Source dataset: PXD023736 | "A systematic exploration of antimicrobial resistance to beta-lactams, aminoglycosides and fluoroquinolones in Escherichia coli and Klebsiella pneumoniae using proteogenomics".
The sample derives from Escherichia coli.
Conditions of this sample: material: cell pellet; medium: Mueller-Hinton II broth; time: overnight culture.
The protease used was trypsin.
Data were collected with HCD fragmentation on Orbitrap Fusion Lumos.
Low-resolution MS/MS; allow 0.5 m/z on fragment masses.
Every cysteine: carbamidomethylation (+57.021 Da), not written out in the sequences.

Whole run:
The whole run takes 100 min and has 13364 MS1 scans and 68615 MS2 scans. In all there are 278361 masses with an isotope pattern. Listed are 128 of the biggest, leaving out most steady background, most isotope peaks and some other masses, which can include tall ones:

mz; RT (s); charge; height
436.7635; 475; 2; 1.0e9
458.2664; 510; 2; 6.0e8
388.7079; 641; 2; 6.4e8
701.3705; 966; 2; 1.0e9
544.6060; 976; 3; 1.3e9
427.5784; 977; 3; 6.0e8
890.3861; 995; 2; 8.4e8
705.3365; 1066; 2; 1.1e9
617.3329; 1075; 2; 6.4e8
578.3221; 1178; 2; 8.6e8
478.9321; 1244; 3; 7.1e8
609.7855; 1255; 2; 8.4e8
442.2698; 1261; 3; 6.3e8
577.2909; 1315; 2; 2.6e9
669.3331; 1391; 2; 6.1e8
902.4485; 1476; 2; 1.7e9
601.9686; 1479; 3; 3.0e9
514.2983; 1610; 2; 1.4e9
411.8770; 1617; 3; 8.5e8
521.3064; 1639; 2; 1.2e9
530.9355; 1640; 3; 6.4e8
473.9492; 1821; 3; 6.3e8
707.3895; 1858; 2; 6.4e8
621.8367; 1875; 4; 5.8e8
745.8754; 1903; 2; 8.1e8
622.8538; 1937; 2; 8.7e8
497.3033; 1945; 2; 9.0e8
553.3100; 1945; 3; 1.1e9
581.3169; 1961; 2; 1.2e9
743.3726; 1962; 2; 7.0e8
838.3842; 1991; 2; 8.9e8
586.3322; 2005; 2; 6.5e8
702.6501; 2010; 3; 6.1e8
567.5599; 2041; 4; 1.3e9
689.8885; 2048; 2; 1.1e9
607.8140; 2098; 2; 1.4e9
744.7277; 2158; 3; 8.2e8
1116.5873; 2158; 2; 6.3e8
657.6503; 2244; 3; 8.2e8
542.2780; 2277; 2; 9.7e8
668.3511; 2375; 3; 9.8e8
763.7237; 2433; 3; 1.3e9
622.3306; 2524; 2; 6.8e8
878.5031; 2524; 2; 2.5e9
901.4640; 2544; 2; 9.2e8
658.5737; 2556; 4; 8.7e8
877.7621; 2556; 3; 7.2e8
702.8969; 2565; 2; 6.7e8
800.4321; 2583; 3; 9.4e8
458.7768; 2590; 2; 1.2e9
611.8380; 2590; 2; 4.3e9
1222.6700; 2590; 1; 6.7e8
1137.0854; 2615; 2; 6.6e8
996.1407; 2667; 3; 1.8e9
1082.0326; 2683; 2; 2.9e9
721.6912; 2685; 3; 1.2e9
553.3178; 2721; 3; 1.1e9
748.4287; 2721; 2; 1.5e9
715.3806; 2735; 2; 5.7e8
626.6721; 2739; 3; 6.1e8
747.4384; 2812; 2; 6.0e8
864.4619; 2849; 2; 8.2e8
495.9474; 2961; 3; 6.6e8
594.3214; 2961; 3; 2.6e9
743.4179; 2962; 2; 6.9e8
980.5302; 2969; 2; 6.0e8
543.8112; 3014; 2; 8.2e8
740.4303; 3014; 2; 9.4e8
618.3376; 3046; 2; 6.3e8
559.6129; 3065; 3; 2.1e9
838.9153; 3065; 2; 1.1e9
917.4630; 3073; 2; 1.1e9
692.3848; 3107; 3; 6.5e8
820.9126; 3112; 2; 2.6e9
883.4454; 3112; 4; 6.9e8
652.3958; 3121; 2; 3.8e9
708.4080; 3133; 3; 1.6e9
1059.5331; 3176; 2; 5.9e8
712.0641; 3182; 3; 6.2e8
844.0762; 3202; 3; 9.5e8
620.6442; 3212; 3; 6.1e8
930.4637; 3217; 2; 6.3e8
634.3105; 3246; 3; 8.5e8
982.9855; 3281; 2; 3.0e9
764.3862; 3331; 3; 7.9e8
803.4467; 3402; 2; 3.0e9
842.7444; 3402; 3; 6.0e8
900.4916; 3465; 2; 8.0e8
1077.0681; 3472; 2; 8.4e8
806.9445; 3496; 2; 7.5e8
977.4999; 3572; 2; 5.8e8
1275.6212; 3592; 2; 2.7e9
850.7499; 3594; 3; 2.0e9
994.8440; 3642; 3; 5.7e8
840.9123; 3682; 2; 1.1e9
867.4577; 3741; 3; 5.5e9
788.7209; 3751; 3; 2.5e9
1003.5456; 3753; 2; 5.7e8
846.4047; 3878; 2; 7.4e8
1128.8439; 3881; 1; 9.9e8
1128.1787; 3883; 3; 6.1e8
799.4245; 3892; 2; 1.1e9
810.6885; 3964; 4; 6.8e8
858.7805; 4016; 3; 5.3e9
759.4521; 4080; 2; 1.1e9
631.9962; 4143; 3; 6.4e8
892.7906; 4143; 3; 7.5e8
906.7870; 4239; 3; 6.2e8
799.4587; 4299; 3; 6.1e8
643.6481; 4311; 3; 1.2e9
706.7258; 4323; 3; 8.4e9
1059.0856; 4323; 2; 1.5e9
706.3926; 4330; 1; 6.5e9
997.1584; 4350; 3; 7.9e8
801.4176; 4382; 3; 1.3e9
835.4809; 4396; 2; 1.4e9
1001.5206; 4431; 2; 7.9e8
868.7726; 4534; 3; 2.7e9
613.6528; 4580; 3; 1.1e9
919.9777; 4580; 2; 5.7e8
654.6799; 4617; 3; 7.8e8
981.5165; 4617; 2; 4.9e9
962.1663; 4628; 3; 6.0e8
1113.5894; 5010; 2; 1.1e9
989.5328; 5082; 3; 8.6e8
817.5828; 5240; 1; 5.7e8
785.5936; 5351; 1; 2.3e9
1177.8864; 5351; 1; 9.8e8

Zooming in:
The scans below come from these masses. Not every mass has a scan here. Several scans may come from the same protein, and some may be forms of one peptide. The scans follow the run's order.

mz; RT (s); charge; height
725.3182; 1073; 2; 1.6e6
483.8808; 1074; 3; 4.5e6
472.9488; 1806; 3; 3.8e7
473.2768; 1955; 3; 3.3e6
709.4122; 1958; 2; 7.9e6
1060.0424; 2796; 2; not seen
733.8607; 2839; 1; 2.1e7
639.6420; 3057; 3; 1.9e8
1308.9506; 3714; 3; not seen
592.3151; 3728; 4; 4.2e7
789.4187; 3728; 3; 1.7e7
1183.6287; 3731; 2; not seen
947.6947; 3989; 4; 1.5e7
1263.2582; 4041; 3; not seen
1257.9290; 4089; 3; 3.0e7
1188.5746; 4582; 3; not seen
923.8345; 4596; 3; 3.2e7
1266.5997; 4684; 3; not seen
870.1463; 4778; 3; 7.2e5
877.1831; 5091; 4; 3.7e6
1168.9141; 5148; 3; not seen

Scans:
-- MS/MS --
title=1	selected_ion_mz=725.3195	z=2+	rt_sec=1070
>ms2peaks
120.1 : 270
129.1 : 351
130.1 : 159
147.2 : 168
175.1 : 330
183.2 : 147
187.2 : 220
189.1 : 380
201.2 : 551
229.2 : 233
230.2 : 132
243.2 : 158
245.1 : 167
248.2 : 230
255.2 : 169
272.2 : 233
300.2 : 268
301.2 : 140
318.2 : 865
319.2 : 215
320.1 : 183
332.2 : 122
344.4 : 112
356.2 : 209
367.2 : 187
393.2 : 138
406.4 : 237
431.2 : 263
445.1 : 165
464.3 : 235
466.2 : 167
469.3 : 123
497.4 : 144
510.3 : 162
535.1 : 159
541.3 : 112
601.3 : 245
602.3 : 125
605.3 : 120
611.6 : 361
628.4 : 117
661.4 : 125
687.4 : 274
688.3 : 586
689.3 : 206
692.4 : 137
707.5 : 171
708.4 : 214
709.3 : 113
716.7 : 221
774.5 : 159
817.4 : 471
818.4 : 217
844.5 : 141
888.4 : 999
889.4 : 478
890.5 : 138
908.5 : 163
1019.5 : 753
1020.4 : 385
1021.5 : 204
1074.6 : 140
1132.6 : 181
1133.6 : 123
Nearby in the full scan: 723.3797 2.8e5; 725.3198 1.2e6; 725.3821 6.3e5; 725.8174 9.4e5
Peaks accounted for: 175.1 is y1, 393.2 is y3, 464.3 is y4, 601.3 is y5, 688.3 is y6, 817.4 is y7, 888.4 is y8, 1019.5 is y9, 510.3 is y9^2, 1132.6 is y10, 189.1 is b2, 318.2 is b3, 431.2 is b4, 300.2 is b3-H2O, 605.3 is a6, 602.3 is y5 13C, 689.3 is y6 13C, 818.4 is y7 13C, 889.4 is y8 13C, 1020.4 is y9 13C, 1133.6 is y10 13C
Peptide candidates:
* MGELMAESHASMR - 0.99
Source protein: Galactokinase (galK, P0A6T4)

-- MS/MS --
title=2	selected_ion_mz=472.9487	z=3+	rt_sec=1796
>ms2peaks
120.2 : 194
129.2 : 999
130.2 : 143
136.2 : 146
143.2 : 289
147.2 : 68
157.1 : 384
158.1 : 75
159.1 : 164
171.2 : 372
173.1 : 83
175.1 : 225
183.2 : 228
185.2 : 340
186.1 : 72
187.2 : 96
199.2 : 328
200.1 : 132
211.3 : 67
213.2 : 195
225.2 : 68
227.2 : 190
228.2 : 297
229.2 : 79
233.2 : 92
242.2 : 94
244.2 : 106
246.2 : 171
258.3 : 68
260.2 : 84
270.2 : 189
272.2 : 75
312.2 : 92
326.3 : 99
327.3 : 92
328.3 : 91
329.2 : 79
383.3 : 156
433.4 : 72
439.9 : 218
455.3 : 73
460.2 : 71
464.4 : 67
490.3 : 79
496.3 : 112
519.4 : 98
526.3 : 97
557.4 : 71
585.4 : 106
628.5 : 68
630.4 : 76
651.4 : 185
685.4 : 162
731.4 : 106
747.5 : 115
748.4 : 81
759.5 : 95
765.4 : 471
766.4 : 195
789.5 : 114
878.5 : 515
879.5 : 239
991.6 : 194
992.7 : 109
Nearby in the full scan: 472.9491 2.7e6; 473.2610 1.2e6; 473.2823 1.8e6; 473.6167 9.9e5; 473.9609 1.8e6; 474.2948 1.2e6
Peaks accounted for: 175.1 is y1, 651.4 is y5, 765.4 is y6, 383.3 is y6^2, 878.5 is y7, 439.9 is y7^2, 991.6 is y8, 496.3 is y8^2, 157.1 is b2, 228.2 is b3, 270.2 is b6^2, 129.2 is a2, 120.2 is immonium F, 879.5 is y7 13C, 992.7 is y8 13C
Peptide candidates:
* GVAVVIINSNFKR - 0.99
Source protein: Galactokinase (galK, P0A6T4)

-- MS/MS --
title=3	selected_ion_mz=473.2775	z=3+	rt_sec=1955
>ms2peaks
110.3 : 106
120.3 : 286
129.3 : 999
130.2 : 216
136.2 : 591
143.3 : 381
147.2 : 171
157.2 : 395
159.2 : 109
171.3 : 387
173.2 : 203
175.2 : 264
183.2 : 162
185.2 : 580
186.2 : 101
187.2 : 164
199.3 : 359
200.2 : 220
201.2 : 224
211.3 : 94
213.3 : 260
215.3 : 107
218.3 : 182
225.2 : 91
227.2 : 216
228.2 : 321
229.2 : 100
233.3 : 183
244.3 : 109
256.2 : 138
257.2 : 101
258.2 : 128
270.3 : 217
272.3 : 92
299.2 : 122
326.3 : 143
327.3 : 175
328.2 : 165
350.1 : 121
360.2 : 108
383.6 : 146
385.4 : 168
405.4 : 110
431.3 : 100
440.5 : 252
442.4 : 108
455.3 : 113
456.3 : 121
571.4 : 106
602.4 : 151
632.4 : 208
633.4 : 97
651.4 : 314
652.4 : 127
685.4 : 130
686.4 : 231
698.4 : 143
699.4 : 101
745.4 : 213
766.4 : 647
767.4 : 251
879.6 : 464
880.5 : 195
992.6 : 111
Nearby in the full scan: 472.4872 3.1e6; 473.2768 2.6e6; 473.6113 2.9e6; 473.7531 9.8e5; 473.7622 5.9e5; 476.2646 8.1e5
Relative to scan 2, this peptide measures about 0.99 Da heavier. The peaks in common include that scan's b2, b3, b6^2, y1 and y5.
Peaks accounted for: 175.2 is y1, 651.4 is y5, 766.4 is y6, 879.6 is y7, 440.5 is y7^2, 992.6 is y8, 157.2 is b2, 228.2 is b3, 327.3 is b4, 270.3 is b6^2, 129.3 is a2, 299.2 is a4, 652.4 is y5 13C, 767.4 is y6 13C, 880.5 is y7 13C
Peptide candidates:
* GVAVVIIN[+0.9840]SNFKR - 0.85
* GVAVVIINSN[+0.9840]FKR - 0.10
Source protein: Galactokinase (galK, P0A6T4)

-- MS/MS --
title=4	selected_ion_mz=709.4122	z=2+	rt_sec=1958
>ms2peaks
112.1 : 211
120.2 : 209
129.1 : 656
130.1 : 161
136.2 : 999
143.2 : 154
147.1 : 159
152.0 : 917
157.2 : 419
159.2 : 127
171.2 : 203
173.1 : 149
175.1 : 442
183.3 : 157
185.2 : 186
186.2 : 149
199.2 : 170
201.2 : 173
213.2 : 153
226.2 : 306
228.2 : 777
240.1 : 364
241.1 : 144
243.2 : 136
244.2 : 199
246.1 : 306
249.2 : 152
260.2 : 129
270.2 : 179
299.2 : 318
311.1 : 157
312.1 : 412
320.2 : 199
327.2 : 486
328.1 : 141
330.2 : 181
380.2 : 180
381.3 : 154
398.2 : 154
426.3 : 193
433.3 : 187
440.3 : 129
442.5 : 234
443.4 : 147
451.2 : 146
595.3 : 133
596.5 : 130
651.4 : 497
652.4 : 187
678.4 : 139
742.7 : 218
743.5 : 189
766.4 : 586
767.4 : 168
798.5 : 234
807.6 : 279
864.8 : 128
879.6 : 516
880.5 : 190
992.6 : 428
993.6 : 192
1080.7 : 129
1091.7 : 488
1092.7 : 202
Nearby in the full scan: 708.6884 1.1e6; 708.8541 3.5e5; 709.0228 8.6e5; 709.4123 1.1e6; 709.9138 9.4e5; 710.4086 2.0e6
The same neutral mass as scan 3, at another charge and at about the same time. Shared peaks include scan 3's b3, b4, y1, y5, y6, y7, y7^2 and y8.
Peaks accounted for: 175.1 is y1, 651.4 is y5, 766.4 is y6, 879.6 is y7, 440.3 is y7^2, 992.6 is y8, 1091.7 is y9, 157.2 is b2, 228.2 is b3, 327.2 is b4, 426.3 is b5, 433.3 is y3-NH3, 129.1 is a2, 299.2 is a4, 398.2 is a5, 120.2 is immonium F, 652.4 is y5 13C, 767.4 is y6 13C, 880.5 is y7 13C, 993.6 is y8 13C, 1092.7 is y9 13C
Peptide candidates:
* GVAVVIIN[+0.9840]SNFKR - 0.80
* GVAVVIINSN[+0.9840]FKR - 0.05
Source protein: Galactokinase (galK, P0A6T4)

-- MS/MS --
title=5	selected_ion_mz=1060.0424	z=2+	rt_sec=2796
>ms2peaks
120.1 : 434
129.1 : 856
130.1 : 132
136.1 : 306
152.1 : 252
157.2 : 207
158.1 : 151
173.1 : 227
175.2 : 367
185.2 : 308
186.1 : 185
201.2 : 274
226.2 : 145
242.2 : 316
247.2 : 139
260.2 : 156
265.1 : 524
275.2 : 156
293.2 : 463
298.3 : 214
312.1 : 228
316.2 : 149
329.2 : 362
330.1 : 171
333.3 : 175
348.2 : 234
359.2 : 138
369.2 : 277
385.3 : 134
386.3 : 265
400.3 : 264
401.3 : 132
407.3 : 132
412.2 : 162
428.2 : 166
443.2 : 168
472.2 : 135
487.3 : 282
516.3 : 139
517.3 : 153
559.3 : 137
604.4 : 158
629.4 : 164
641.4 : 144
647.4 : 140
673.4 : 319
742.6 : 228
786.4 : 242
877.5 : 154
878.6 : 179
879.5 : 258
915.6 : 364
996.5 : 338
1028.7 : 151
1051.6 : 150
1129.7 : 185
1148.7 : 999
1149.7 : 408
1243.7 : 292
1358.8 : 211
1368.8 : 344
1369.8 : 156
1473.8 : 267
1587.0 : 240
Peaks accounted for: 175.2 is y1, 329.2 is y3, 400.3 is y4, 641.4 is y6, 742.6 is y7, 879.5 is y8, 1051.6 is y10, 1148.7 is y11, 1368.8 is y13, 1587.0 is y15, 201.2 is b2, 348.2 is b3, 604.4 is b6, 157.2 is y1-H2O, 517.3 is y10-H2O^2, 516.3 is b5-NH3, 173.1 is a2, 120.1 is immonium F, 136.1 is immonium Y, 1149.7 is y11 13C, 1369.8 is y13 13C
Peptide candidates:
* SLFANAFGYPATHTIQAPGR - 0.99
Source protein: Galactokinase (galK, P0A6T4)

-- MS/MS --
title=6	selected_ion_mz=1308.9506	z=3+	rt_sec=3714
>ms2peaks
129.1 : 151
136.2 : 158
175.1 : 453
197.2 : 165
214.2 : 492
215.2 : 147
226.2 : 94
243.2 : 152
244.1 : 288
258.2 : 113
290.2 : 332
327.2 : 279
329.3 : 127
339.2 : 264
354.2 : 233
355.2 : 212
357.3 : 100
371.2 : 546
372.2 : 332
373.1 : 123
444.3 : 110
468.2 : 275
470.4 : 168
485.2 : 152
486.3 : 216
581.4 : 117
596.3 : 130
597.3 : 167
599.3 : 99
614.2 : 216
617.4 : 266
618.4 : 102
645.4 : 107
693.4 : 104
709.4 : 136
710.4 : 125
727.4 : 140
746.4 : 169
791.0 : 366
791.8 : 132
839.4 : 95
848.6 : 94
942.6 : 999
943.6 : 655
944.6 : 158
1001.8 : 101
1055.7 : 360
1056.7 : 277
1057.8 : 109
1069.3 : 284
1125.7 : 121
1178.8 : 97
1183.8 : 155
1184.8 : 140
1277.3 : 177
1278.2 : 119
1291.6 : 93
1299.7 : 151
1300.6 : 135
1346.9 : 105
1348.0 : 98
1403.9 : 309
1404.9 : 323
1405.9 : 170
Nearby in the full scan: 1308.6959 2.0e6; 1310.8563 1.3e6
Peaks accounted for: 175.1 is y1, 290.2 is y2, 645.4 is y11^2, 709.4 is y12^2, 791.0 is y13^2, 848.6 is y14^2, 1069.3 is y18^2, 1125.7 is y19^2, 1277.3 is y22^2, 214.2 is b2, 327.2 is b3, 746.4 is b7-NH3, 136.2 is immonium Y
Peptide candidates:
* VNLIGEHTDYNDGFVLPCAIDYQTVISCAPRDDR via the M+1 peak - 0.35
Source protein: Galactokinase (galK, P0A6T4), if the peptide is right

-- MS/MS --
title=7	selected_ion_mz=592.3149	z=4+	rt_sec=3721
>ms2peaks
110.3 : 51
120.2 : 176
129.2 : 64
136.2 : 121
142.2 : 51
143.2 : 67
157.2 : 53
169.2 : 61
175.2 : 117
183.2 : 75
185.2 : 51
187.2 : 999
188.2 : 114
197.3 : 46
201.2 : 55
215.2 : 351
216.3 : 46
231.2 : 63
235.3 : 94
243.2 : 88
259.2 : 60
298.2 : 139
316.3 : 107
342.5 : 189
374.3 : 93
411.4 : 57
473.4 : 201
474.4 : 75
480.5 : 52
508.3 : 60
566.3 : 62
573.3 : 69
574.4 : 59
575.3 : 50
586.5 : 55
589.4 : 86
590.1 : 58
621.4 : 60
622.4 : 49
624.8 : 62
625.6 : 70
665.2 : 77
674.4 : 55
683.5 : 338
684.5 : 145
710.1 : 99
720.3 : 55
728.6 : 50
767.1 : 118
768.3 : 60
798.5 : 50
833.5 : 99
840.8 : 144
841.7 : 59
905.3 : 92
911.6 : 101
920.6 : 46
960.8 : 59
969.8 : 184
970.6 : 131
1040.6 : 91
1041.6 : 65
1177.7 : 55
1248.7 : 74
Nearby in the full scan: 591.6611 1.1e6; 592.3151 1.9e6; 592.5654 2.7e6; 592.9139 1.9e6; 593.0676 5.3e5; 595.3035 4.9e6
Peaks accounted for: 175.2 is y1, 374.3 is y3, 473.4 is y4, 586.5 is y5, 683.5 is y6, 342.5 is y6^2, 798.5 is y7, 911.6 is y8, 1040.6 is y9, 1177.7 is y10, 589.4 is y10^2, 1248.7 is y11, 674.4 is y12^2, 710.1 is y13^2, 767.1 is y14^2, 840.8 is y15^2, 905.3 is y16^2, 969.8 is y17^2, 215.2 is b2, 316.3 is b3, 728.6 is b13^2, 157.2 is y1-H2O, 298.2 is b3-H2O, 833.5 is b15-H2O^2, 187.2 is a2, 110.3 is immonium H, 120.2 is immonium F, 474.4 is y4 13C, 684.5 is y6 13C, 1041.6 is y9 13C
Peptide candidates:
* DVTIEEFNAVAHELDPIVAKR - 0.99
Source protein: Galactokinase (galK, P0A6T4)

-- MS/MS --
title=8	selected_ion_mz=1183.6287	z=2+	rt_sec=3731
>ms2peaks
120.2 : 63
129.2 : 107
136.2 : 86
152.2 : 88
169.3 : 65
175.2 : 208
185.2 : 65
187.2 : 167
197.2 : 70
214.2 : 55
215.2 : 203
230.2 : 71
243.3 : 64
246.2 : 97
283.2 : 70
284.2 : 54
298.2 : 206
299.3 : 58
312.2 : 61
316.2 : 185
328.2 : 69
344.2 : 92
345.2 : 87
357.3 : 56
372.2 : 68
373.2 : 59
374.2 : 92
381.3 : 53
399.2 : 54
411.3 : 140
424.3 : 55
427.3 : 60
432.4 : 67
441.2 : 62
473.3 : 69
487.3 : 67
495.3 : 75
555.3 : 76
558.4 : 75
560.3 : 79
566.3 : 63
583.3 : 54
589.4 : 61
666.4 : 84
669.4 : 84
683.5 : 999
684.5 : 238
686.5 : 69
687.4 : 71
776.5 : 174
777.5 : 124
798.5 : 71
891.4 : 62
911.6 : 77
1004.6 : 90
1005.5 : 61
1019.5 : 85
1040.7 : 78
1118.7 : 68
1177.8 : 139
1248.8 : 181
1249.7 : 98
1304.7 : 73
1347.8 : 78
Same neutral mass as scan 7, in a different charge state and at about the same time. The peaks in common include that scan's y4, y6, y7, y8, y9, y10, y10^2 and y11.
Peaks accounted for: 175.2 is y1, 374.2 is y3, 473.3 is y4, 683.5 is y6, 798.5 is y7, 911.6 is y8, 1040.7 is y9, 1177.8 is y10, 589.4 is y10^2, 1248.8 is y11, 1347.8 is y12, 215.2 is b2, 316.2 is b3, 558.4 is b5, 687.4 is b6, 1019.5 is b9, 1118.7 is b10, 357.3 is y3-NH3, 666.4 is y6-NH3, 197.2 is b2-H2O, 298.2 is b3-H2O, 411.3 is b4-H2O, 669.4 is b6-H2O, 187.2 is a2, 120.2 is immonium F, 684.5 is y6 13C, 1249.7 is y11 13C
Peptide candidates:
* DVTIEEFNAVAHELDPIVAKR - 0.90
Source protein: Galactokinase (galK, P0A6T4)

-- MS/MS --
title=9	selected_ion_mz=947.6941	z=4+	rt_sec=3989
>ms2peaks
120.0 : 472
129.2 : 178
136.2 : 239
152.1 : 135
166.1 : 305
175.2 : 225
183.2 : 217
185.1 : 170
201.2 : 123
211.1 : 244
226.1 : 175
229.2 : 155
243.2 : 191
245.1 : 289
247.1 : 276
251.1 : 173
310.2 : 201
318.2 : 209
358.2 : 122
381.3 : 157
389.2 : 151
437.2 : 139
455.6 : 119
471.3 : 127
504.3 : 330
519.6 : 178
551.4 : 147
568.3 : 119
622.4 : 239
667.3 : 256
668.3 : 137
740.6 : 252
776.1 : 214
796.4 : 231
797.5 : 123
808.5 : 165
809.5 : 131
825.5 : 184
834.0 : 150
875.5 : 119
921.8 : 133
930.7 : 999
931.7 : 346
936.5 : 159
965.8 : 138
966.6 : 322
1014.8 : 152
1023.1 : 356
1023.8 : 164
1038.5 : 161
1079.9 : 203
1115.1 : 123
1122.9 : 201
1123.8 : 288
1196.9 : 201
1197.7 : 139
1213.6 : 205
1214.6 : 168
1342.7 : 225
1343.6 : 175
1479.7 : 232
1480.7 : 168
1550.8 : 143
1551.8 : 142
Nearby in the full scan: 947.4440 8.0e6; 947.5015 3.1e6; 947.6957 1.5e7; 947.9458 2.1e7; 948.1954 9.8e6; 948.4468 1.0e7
Peaks accounted for: 175.2 is y1, 437.2 is y3, 551.4 is y4, 622.4 is y5, 808.5 is y6, 936.5 is y7, 1213.6 is y9, 1342.7 is y10, 1479.7 is y11, 740.6 is y11^2, 1550.8 is y12, 776.1 is y12^2, 825.5 is y13^2, 930.7 is y15^2, 1023.1 is y17^2, 1123.8 is y19^2, 247.1 is b2, 318.2 is b3, 389.2 is b4, 504.3 is b5, 667.3 is b6, 796.4 is b7, 1038.5 is b9, 229.2 is b2-H2O, 120.0 is immonium F, 136.2 is immonium Y, 668.3 is b6 13C, 797.5 is b7 13C, 1214.6 is y9 13C, 1343.6 is y10 13C, 1480.7 is y11 13C, 1551.8 is y12 13C
Peptide candidates:
* VM[+15.9949]AADYENQLDEFSLDAPIVAHENYQWANYVR - 0.99
Source protein: Galactokinase (galK, P0A6T4)

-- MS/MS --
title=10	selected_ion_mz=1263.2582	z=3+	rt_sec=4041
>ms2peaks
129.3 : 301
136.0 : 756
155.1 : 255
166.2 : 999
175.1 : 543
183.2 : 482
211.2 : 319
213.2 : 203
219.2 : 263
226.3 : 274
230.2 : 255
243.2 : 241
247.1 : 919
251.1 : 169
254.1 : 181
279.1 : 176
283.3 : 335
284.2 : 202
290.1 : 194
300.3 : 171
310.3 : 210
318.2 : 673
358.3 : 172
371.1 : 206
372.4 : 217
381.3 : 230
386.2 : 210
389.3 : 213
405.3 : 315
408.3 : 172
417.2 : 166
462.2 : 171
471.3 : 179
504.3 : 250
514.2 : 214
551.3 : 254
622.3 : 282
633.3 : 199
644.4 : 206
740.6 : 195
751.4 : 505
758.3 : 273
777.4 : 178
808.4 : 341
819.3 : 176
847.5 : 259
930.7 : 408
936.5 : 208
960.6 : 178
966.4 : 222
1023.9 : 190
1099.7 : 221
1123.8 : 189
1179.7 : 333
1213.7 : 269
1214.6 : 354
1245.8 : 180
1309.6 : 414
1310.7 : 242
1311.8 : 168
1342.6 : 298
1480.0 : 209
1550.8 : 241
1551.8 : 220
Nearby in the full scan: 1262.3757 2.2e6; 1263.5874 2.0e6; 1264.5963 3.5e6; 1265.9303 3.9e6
Same neutral mass as scan 9, at another charge. Recurring here: scan 9's y6, y7, y9, y10, y11^2, y12, y15^2 and y19^2.
Peaks accounted for: 175.1 is y1, 551.3 is y4, 622.3 is y5, 808.4 is y6, 936.5 is y7, 1099.7 is y8, 1213.7 is y9, 1342.6 is y10, 740.6 is y11^2, 1550.8 is y12, 930.7 is y15^2, 966.4 is y16^2, 644.4 is y16^3, 1023.9 is y17^2, 1123.8 is y19^2, 247.1 is b2, 318.2 is b3, 389.3 is b4, 504.3 is b5, 300.3 is b3-H2O, 371.1 is b4-H2O, 1214.6 is b22-H2O^2, 290.1 is a3, 219.2 is a2 or y3^2, 136.0 is immonium Y, 1551.8 is y12 13C
Peptide candidates:
* VM[+15.9949]AADYENQLDEFSLDAPIVAHENYQWANYVR - 0.90
Source protein: Galactokinase (galK, P0A6T4)

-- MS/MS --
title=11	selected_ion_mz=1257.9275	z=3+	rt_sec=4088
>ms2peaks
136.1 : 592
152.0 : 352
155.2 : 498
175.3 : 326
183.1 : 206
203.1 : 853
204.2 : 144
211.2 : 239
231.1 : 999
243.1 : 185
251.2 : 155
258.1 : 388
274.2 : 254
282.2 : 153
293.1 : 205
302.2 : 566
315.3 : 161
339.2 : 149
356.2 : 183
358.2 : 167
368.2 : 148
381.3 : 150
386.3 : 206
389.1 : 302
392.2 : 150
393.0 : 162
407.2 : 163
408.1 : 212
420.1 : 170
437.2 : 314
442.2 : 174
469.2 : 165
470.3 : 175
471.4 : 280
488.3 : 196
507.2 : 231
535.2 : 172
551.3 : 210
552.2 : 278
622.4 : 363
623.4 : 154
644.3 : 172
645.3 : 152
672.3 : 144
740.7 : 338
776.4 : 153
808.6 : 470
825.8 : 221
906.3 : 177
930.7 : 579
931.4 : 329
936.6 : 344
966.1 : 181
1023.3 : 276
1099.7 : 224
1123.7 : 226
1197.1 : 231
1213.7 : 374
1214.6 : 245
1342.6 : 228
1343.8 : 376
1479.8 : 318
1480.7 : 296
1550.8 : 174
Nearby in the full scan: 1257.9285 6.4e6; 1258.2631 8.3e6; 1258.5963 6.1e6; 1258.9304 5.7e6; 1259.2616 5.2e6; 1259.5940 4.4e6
Relative to scan 9, the neutral mass is about 15.99 Da lighter. Recurring here: scan 9's y9, y10, y11, y11^2, y12, y13^2, y15^2 and y19^2. Shifted by that mass: scan 9's b2 to 231.1, b3 to 302.2, b5 to 488.3.
Peaks accounted for: 175.3 is y1, 274.2 is y2, 437.2 is y3, 551.3 is y4, 622.4 is y5, 808.6 is y6, 936.6 is y7, 1099.7 is y8, 1213.7 is y9, 1342.6 is y10, 1479.8 is y11, 740.7 is y11^2, 1550.8 is y12, 825.8 is y13^2, 930.7 is y15^2, 966.1 is y16^2, 1123.7 is y19^2, 1197.1 is y20^2, 231.1 is b2, 302.2 is b3, 488.3 is b5, 470.3 is b5-H2O, 203.1 is a2, 136.1 is immonium Y, 623.4 is y5 13C, 1214.6 is y9 13C, 1480.7 is y11 13C
Peptide candidates:
* VMAADYENQLDEFSLDAPIVAHENYQWANYVR - 0.90
Source protein: Galactokinase (galK, P0A6T4)

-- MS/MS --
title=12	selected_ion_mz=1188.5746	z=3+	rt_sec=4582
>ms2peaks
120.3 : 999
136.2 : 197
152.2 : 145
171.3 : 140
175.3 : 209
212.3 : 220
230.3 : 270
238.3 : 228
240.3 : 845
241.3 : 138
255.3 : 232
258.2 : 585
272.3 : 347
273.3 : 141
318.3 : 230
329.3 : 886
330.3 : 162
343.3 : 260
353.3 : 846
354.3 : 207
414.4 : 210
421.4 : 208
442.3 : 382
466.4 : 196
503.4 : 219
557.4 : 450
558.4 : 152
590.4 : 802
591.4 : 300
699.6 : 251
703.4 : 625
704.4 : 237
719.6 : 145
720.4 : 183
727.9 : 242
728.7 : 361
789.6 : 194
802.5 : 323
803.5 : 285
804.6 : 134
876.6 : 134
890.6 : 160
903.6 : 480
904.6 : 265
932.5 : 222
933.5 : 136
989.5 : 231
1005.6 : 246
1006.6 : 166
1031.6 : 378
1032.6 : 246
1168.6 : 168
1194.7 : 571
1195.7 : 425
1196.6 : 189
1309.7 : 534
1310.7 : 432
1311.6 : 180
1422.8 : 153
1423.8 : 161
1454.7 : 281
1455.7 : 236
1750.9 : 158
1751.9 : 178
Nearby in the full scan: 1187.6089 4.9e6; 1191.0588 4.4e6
Peaks accounted for: 175.3 is y1, 272.3 is y2, 343.3 is y3, 590.4 is y5, 703.4 is y6, 802.5 is y7, 903.6 is y8, 1031.6 is y9, 1194.7 is y10, 1309.7 is y11, 1422.8 is y12, 1750.9 is y15, 932.5 is y16^2, 240.3 is b2, 353.3 is b3, 466.4 is b4, 789.6 is b7, 890.6 is b8, 1005.6 is b9, 1168.6 is b10, 699.6 is b12^2, 1454.7 is b13, 727.9 is b13^2, 255.3 is y2-NH3, 212.3 is a2, 503.4 is y4 or b9^2, 120.3 is immonium F, 136.2 is immonium Y, 354.3 is b3 13C, 591.4 is y5 13C, 704.4 is y6 13C, 904.6 is y8 13C, 1006.6 is b9 13C, 1032.6 is y9 13C, 1195.7 is y10 13C, 1310.7 is y11 13C, 1423.8 is y12 13C, 1455.7 is b13 13C, 1751.9 is y15 13C
Peptide candidates:
* [+26.0157]-VNLIGEHTDYNDGFVLPCAIDYQTVISCAPR - 0.85
Source protein: Galactokinase (galK, P0A6T4)

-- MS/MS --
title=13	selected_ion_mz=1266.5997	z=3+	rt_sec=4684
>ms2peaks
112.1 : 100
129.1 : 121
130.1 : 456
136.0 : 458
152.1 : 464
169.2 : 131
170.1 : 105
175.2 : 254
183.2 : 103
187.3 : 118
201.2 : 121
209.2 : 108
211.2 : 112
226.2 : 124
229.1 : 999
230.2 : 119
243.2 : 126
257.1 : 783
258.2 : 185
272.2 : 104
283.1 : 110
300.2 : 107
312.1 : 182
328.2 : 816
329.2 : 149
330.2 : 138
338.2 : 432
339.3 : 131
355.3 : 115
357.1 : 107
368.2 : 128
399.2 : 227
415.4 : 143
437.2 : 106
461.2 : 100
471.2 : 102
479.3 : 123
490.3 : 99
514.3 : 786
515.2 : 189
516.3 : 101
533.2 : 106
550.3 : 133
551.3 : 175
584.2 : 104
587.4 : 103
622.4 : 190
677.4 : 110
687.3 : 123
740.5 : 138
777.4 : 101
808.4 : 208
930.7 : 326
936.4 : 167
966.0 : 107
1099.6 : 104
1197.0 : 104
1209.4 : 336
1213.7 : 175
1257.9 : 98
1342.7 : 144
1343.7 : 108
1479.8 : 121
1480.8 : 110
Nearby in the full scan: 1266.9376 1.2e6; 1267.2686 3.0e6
Compared with scan 11, this peptide measures about 26.02 Da heavier. The peaks in common include that scan's y8, y9, y10, y11, y11^2, y15^2, y16^2 and y20^2. Shifted by that mass: scan 11's b2 to 257.1, b3 to 328.2, b5 to 514.3.
Peaks accounted for: 175.2 is y1, 437.2 is y3, 551.3 is y4, 622.4 is y5, 808.4 is y6, 936.4 is y7, 1099.6 is y8, 550.3 is y8^2, 1213.7 is y9, 1342.7 is y10, 1479.8 is y11, 740.5 is y11^2, 930.7 is y15^2, 966.0 is y16^2, 1197.0 is y20^2, 257.1 is b2, 328.2 is b3, 399.2 is b4, 514.3 is b5, 677.4 is b6, 533.2 is y4-H2O, 229.1 is a2, 300.2 is a3, 136.0 is immonium Y, 515.2 is b5 13C, 1343.7 is y10 13C, 1480.8 is y11 13C
Peptide candidates:
* [+26.0157]-VMAADYENQLDEFSLDAPIVAHENYQWANYVR - 0.90
Source protein: Galactokinase (galK, P0A6T4)

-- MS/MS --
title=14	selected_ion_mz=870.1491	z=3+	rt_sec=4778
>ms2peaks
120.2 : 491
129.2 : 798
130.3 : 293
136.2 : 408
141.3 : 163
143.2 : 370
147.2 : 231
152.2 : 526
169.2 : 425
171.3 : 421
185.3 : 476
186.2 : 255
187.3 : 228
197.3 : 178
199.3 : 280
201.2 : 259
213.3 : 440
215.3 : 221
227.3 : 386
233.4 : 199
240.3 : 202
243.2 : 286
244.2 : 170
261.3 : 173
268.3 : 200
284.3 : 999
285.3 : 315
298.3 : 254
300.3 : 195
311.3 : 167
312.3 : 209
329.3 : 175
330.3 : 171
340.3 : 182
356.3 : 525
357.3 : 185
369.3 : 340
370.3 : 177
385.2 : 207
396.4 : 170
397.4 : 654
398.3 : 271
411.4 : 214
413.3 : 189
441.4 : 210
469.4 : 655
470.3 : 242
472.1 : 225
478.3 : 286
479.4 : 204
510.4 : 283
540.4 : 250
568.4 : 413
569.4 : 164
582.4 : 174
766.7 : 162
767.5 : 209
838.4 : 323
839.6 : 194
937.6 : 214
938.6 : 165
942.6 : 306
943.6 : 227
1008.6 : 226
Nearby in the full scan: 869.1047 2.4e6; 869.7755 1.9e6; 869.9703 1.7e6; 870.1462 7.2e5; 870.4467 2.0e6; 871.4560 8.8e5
Peaks accounted for: 147.2 is y1, 767.5 is y6, 838.4 is y7, 937.6 is y8, 469.4 is y8^2, 1008.6 is y9, 766.7 is y14^2, 213.3 is b2, 284.3 is b3, 397.4 is b4, 129.2 is y1-H2O, 201.2 is y2-NH3, 329.3 is y3-H2O, 185.3 is a2, 510.4 is b5 or y4, 136.2 is immonium Y, 839.6 is y7 13C
Peptide candidates:
* IVALIPEELVPAVQQAVAEQYEAK - 0.90
Source protein: Galactokinase (galK, P0A6T4)

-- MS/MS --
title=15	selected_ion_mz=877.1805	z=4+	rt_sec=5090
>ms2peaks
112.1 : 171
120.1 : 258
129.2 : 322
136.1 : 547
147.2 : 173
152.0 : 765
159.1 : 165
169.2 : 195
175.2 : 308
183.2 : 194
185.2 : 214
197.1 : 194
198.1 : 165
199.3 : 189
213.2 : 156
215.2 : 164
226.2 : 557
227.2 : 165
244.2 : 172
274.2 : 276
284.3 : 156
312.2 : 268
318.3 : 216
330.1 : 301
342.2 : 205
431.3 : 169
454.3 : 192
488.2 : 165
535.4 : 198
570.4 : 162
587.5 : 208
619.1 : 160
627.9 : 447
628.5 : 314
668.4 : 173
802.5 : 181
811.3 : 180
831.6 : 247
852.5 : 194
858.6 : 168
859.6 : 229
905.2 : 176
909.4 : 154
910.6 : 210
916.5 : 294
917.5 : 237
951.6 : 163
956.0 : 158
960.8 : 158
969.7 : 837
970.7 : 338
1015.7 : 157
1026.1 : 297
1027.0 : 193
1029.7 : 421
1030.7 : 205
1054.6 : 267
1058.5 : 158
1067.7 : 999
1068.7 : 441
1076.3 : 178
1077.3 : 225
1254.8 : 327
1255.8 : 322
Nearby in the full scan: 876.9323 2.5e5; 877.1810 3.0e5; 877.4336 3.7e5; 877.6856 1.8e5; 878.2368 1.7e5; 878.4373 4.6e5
Peaks accounted for: 147.2 is y1, 488.2 is y4, 587.5 is y5, 916.5 is y8, 1029.7 is y9, 1254.8 is y11, 627.9 is y11^2, 318.3 is b3, 431.3 is b4, 831.6 is b15^2, 905.2 is b16^2, 969.7 is b17^2, 1026.1 is b18^2, 129.2 is y1-H2O, 342.2 is y3-NH3, 1067.7 is b19-H2O^2, 120.1 is immonium F, 1030.7 is y9 13C, 1255.8 is y11 13C
Peptide candidates:
* MGELMAESHASMRDDFEITVPQIDTLVEIVK via the M+1 peak - 0.35
Source protein: Galactokinase (galK, P0A6T4), if the peptide is right

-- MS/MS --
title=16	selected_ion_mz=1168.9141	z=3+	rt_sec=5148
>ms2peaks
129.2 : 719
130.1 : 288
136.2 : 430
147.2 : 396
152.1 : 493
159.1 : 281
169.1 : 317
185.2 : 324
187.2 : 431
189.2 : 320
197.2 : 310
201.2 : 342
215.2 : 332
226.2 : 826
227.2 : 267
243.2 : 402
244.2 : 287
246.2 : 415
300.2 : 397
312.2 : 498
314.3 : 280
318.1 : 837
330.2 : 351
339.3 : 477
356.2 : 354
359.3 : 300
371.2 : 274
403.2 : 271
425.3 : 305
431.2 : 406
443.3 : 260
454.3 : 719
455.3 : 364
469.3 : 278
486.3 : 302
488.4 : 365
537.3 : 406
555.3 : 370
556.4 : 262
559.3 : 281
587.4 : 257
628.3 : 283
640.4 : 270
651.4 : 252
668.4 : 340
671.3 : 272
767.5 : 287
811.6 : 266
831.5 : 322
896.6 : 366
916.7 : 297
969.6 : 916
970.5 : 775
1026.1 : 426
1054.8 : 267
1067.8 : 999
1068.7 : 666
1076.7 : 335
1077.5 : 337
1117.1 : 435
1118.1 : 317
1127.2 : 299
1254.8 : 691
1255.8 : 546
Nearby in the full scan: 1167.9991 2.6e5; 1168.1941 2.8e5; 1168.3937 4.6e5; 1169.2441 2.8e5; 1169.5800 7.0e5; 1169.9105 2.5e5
Against scan 1, this peptide measures about 2055.10 Da heavier. Shared peaks include that scan's b2, b3 and b4.
Peaks accounted for: 147.2 is y1, 246.2 is y2, 359.3 is y3, 488.4 is y4, 587.4 is y5, 916.7 is y8, 1254.8 is y11, 628.3 is y11^2, 189.2 is b2, 318.1 is b3, 431.2 is b4, 831.5 is b15^2, 969.6 is b17^2, 1026.1 is b18^2, 1076.7 is b19^2, 129.2 is y1-H2O, 403.2 is a4, 1255.8 is y11 13C
Peptide candidates:
* MGELMAESHASMRDDFEITVPQIDTLVEIVK - 0.90
Source protein: Galactokinase (galK, P0A6T4)

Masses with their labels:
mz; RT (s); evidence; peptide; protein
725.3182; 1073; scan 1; MGELMAESHASMR; galK
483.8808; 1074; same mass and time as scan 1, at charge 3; MGELMAESHASMR; galK
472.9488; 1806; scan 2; GVAVVIINSNFKR; galK
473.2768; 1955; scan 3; GVAVVIIN[+0.9840]SNFKR (site uncertain); galK
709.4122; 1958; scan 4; GVAVVIIN[+0.9840]SNFKR (site uncertain); galK
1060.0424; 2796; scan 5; SLFANAFGYPATHTIQAPGR; galK
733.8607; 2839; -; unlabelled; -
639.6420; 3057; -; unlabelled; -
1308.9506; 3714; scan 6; VNLIGEHTDYNDGFVLPCAIDYQTVISCAPRDDR via the M+1 peak (only a guess); galK, if the peptide is right
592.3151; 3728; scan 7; DVTIEEFNAVAHELDPIVAKR; galK
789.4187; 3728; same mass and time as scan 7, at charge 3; DVTIEEFNAVAHELDPIVAKR; galK
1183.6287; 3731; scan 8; DVTIEEFNAVAHELDPIVAKR; galK
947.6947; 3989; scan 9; VM[+15.9949]AADYENQLDEFSLDAPIVAHENYQWANYVR; galK
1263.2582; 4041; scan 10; VM[+15.9949]AADYENQLDEFSLDAPIVAHENYQWANYVR; galK
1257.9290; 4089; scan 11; VMAADYENQLDEFSLDAPIVAHENYQWANYVR; galK
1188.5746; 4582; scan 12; [+26.0157]-VNLIGEHTDYNDGFVLPCAIDYQTVISCAPR; galK
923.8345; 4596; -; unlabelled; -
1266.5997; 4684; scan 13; [+26.0157]-VMAADYENQLDEFSLDAPIVAHENYQWANYVR; galK
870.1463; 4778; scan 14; IVALIPEELVPAVQQAVAEQYEAK; galK
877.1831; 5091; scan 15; MGELMAESHASMRDDFEITVPQIDTLVEIVK via the M+1 peak (only a guess); galK, if the peptide is right
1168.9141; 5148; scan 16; MGELMAESHASMRDDFEITVPQIDTLVEIVK; galK

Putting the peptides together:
- Scans 1, 2, 3, 4, 5, 7, 8, 9, 10, 11, 12, 13, 14 and 16: 8 peptides of Galactokinase (galK, P0A6T4). These scans cover residues 9-59, 66-97, 204-216, 244-264, 290-320 and 340-363 of its 382 residues. Scans 6 and 15 may belong here too.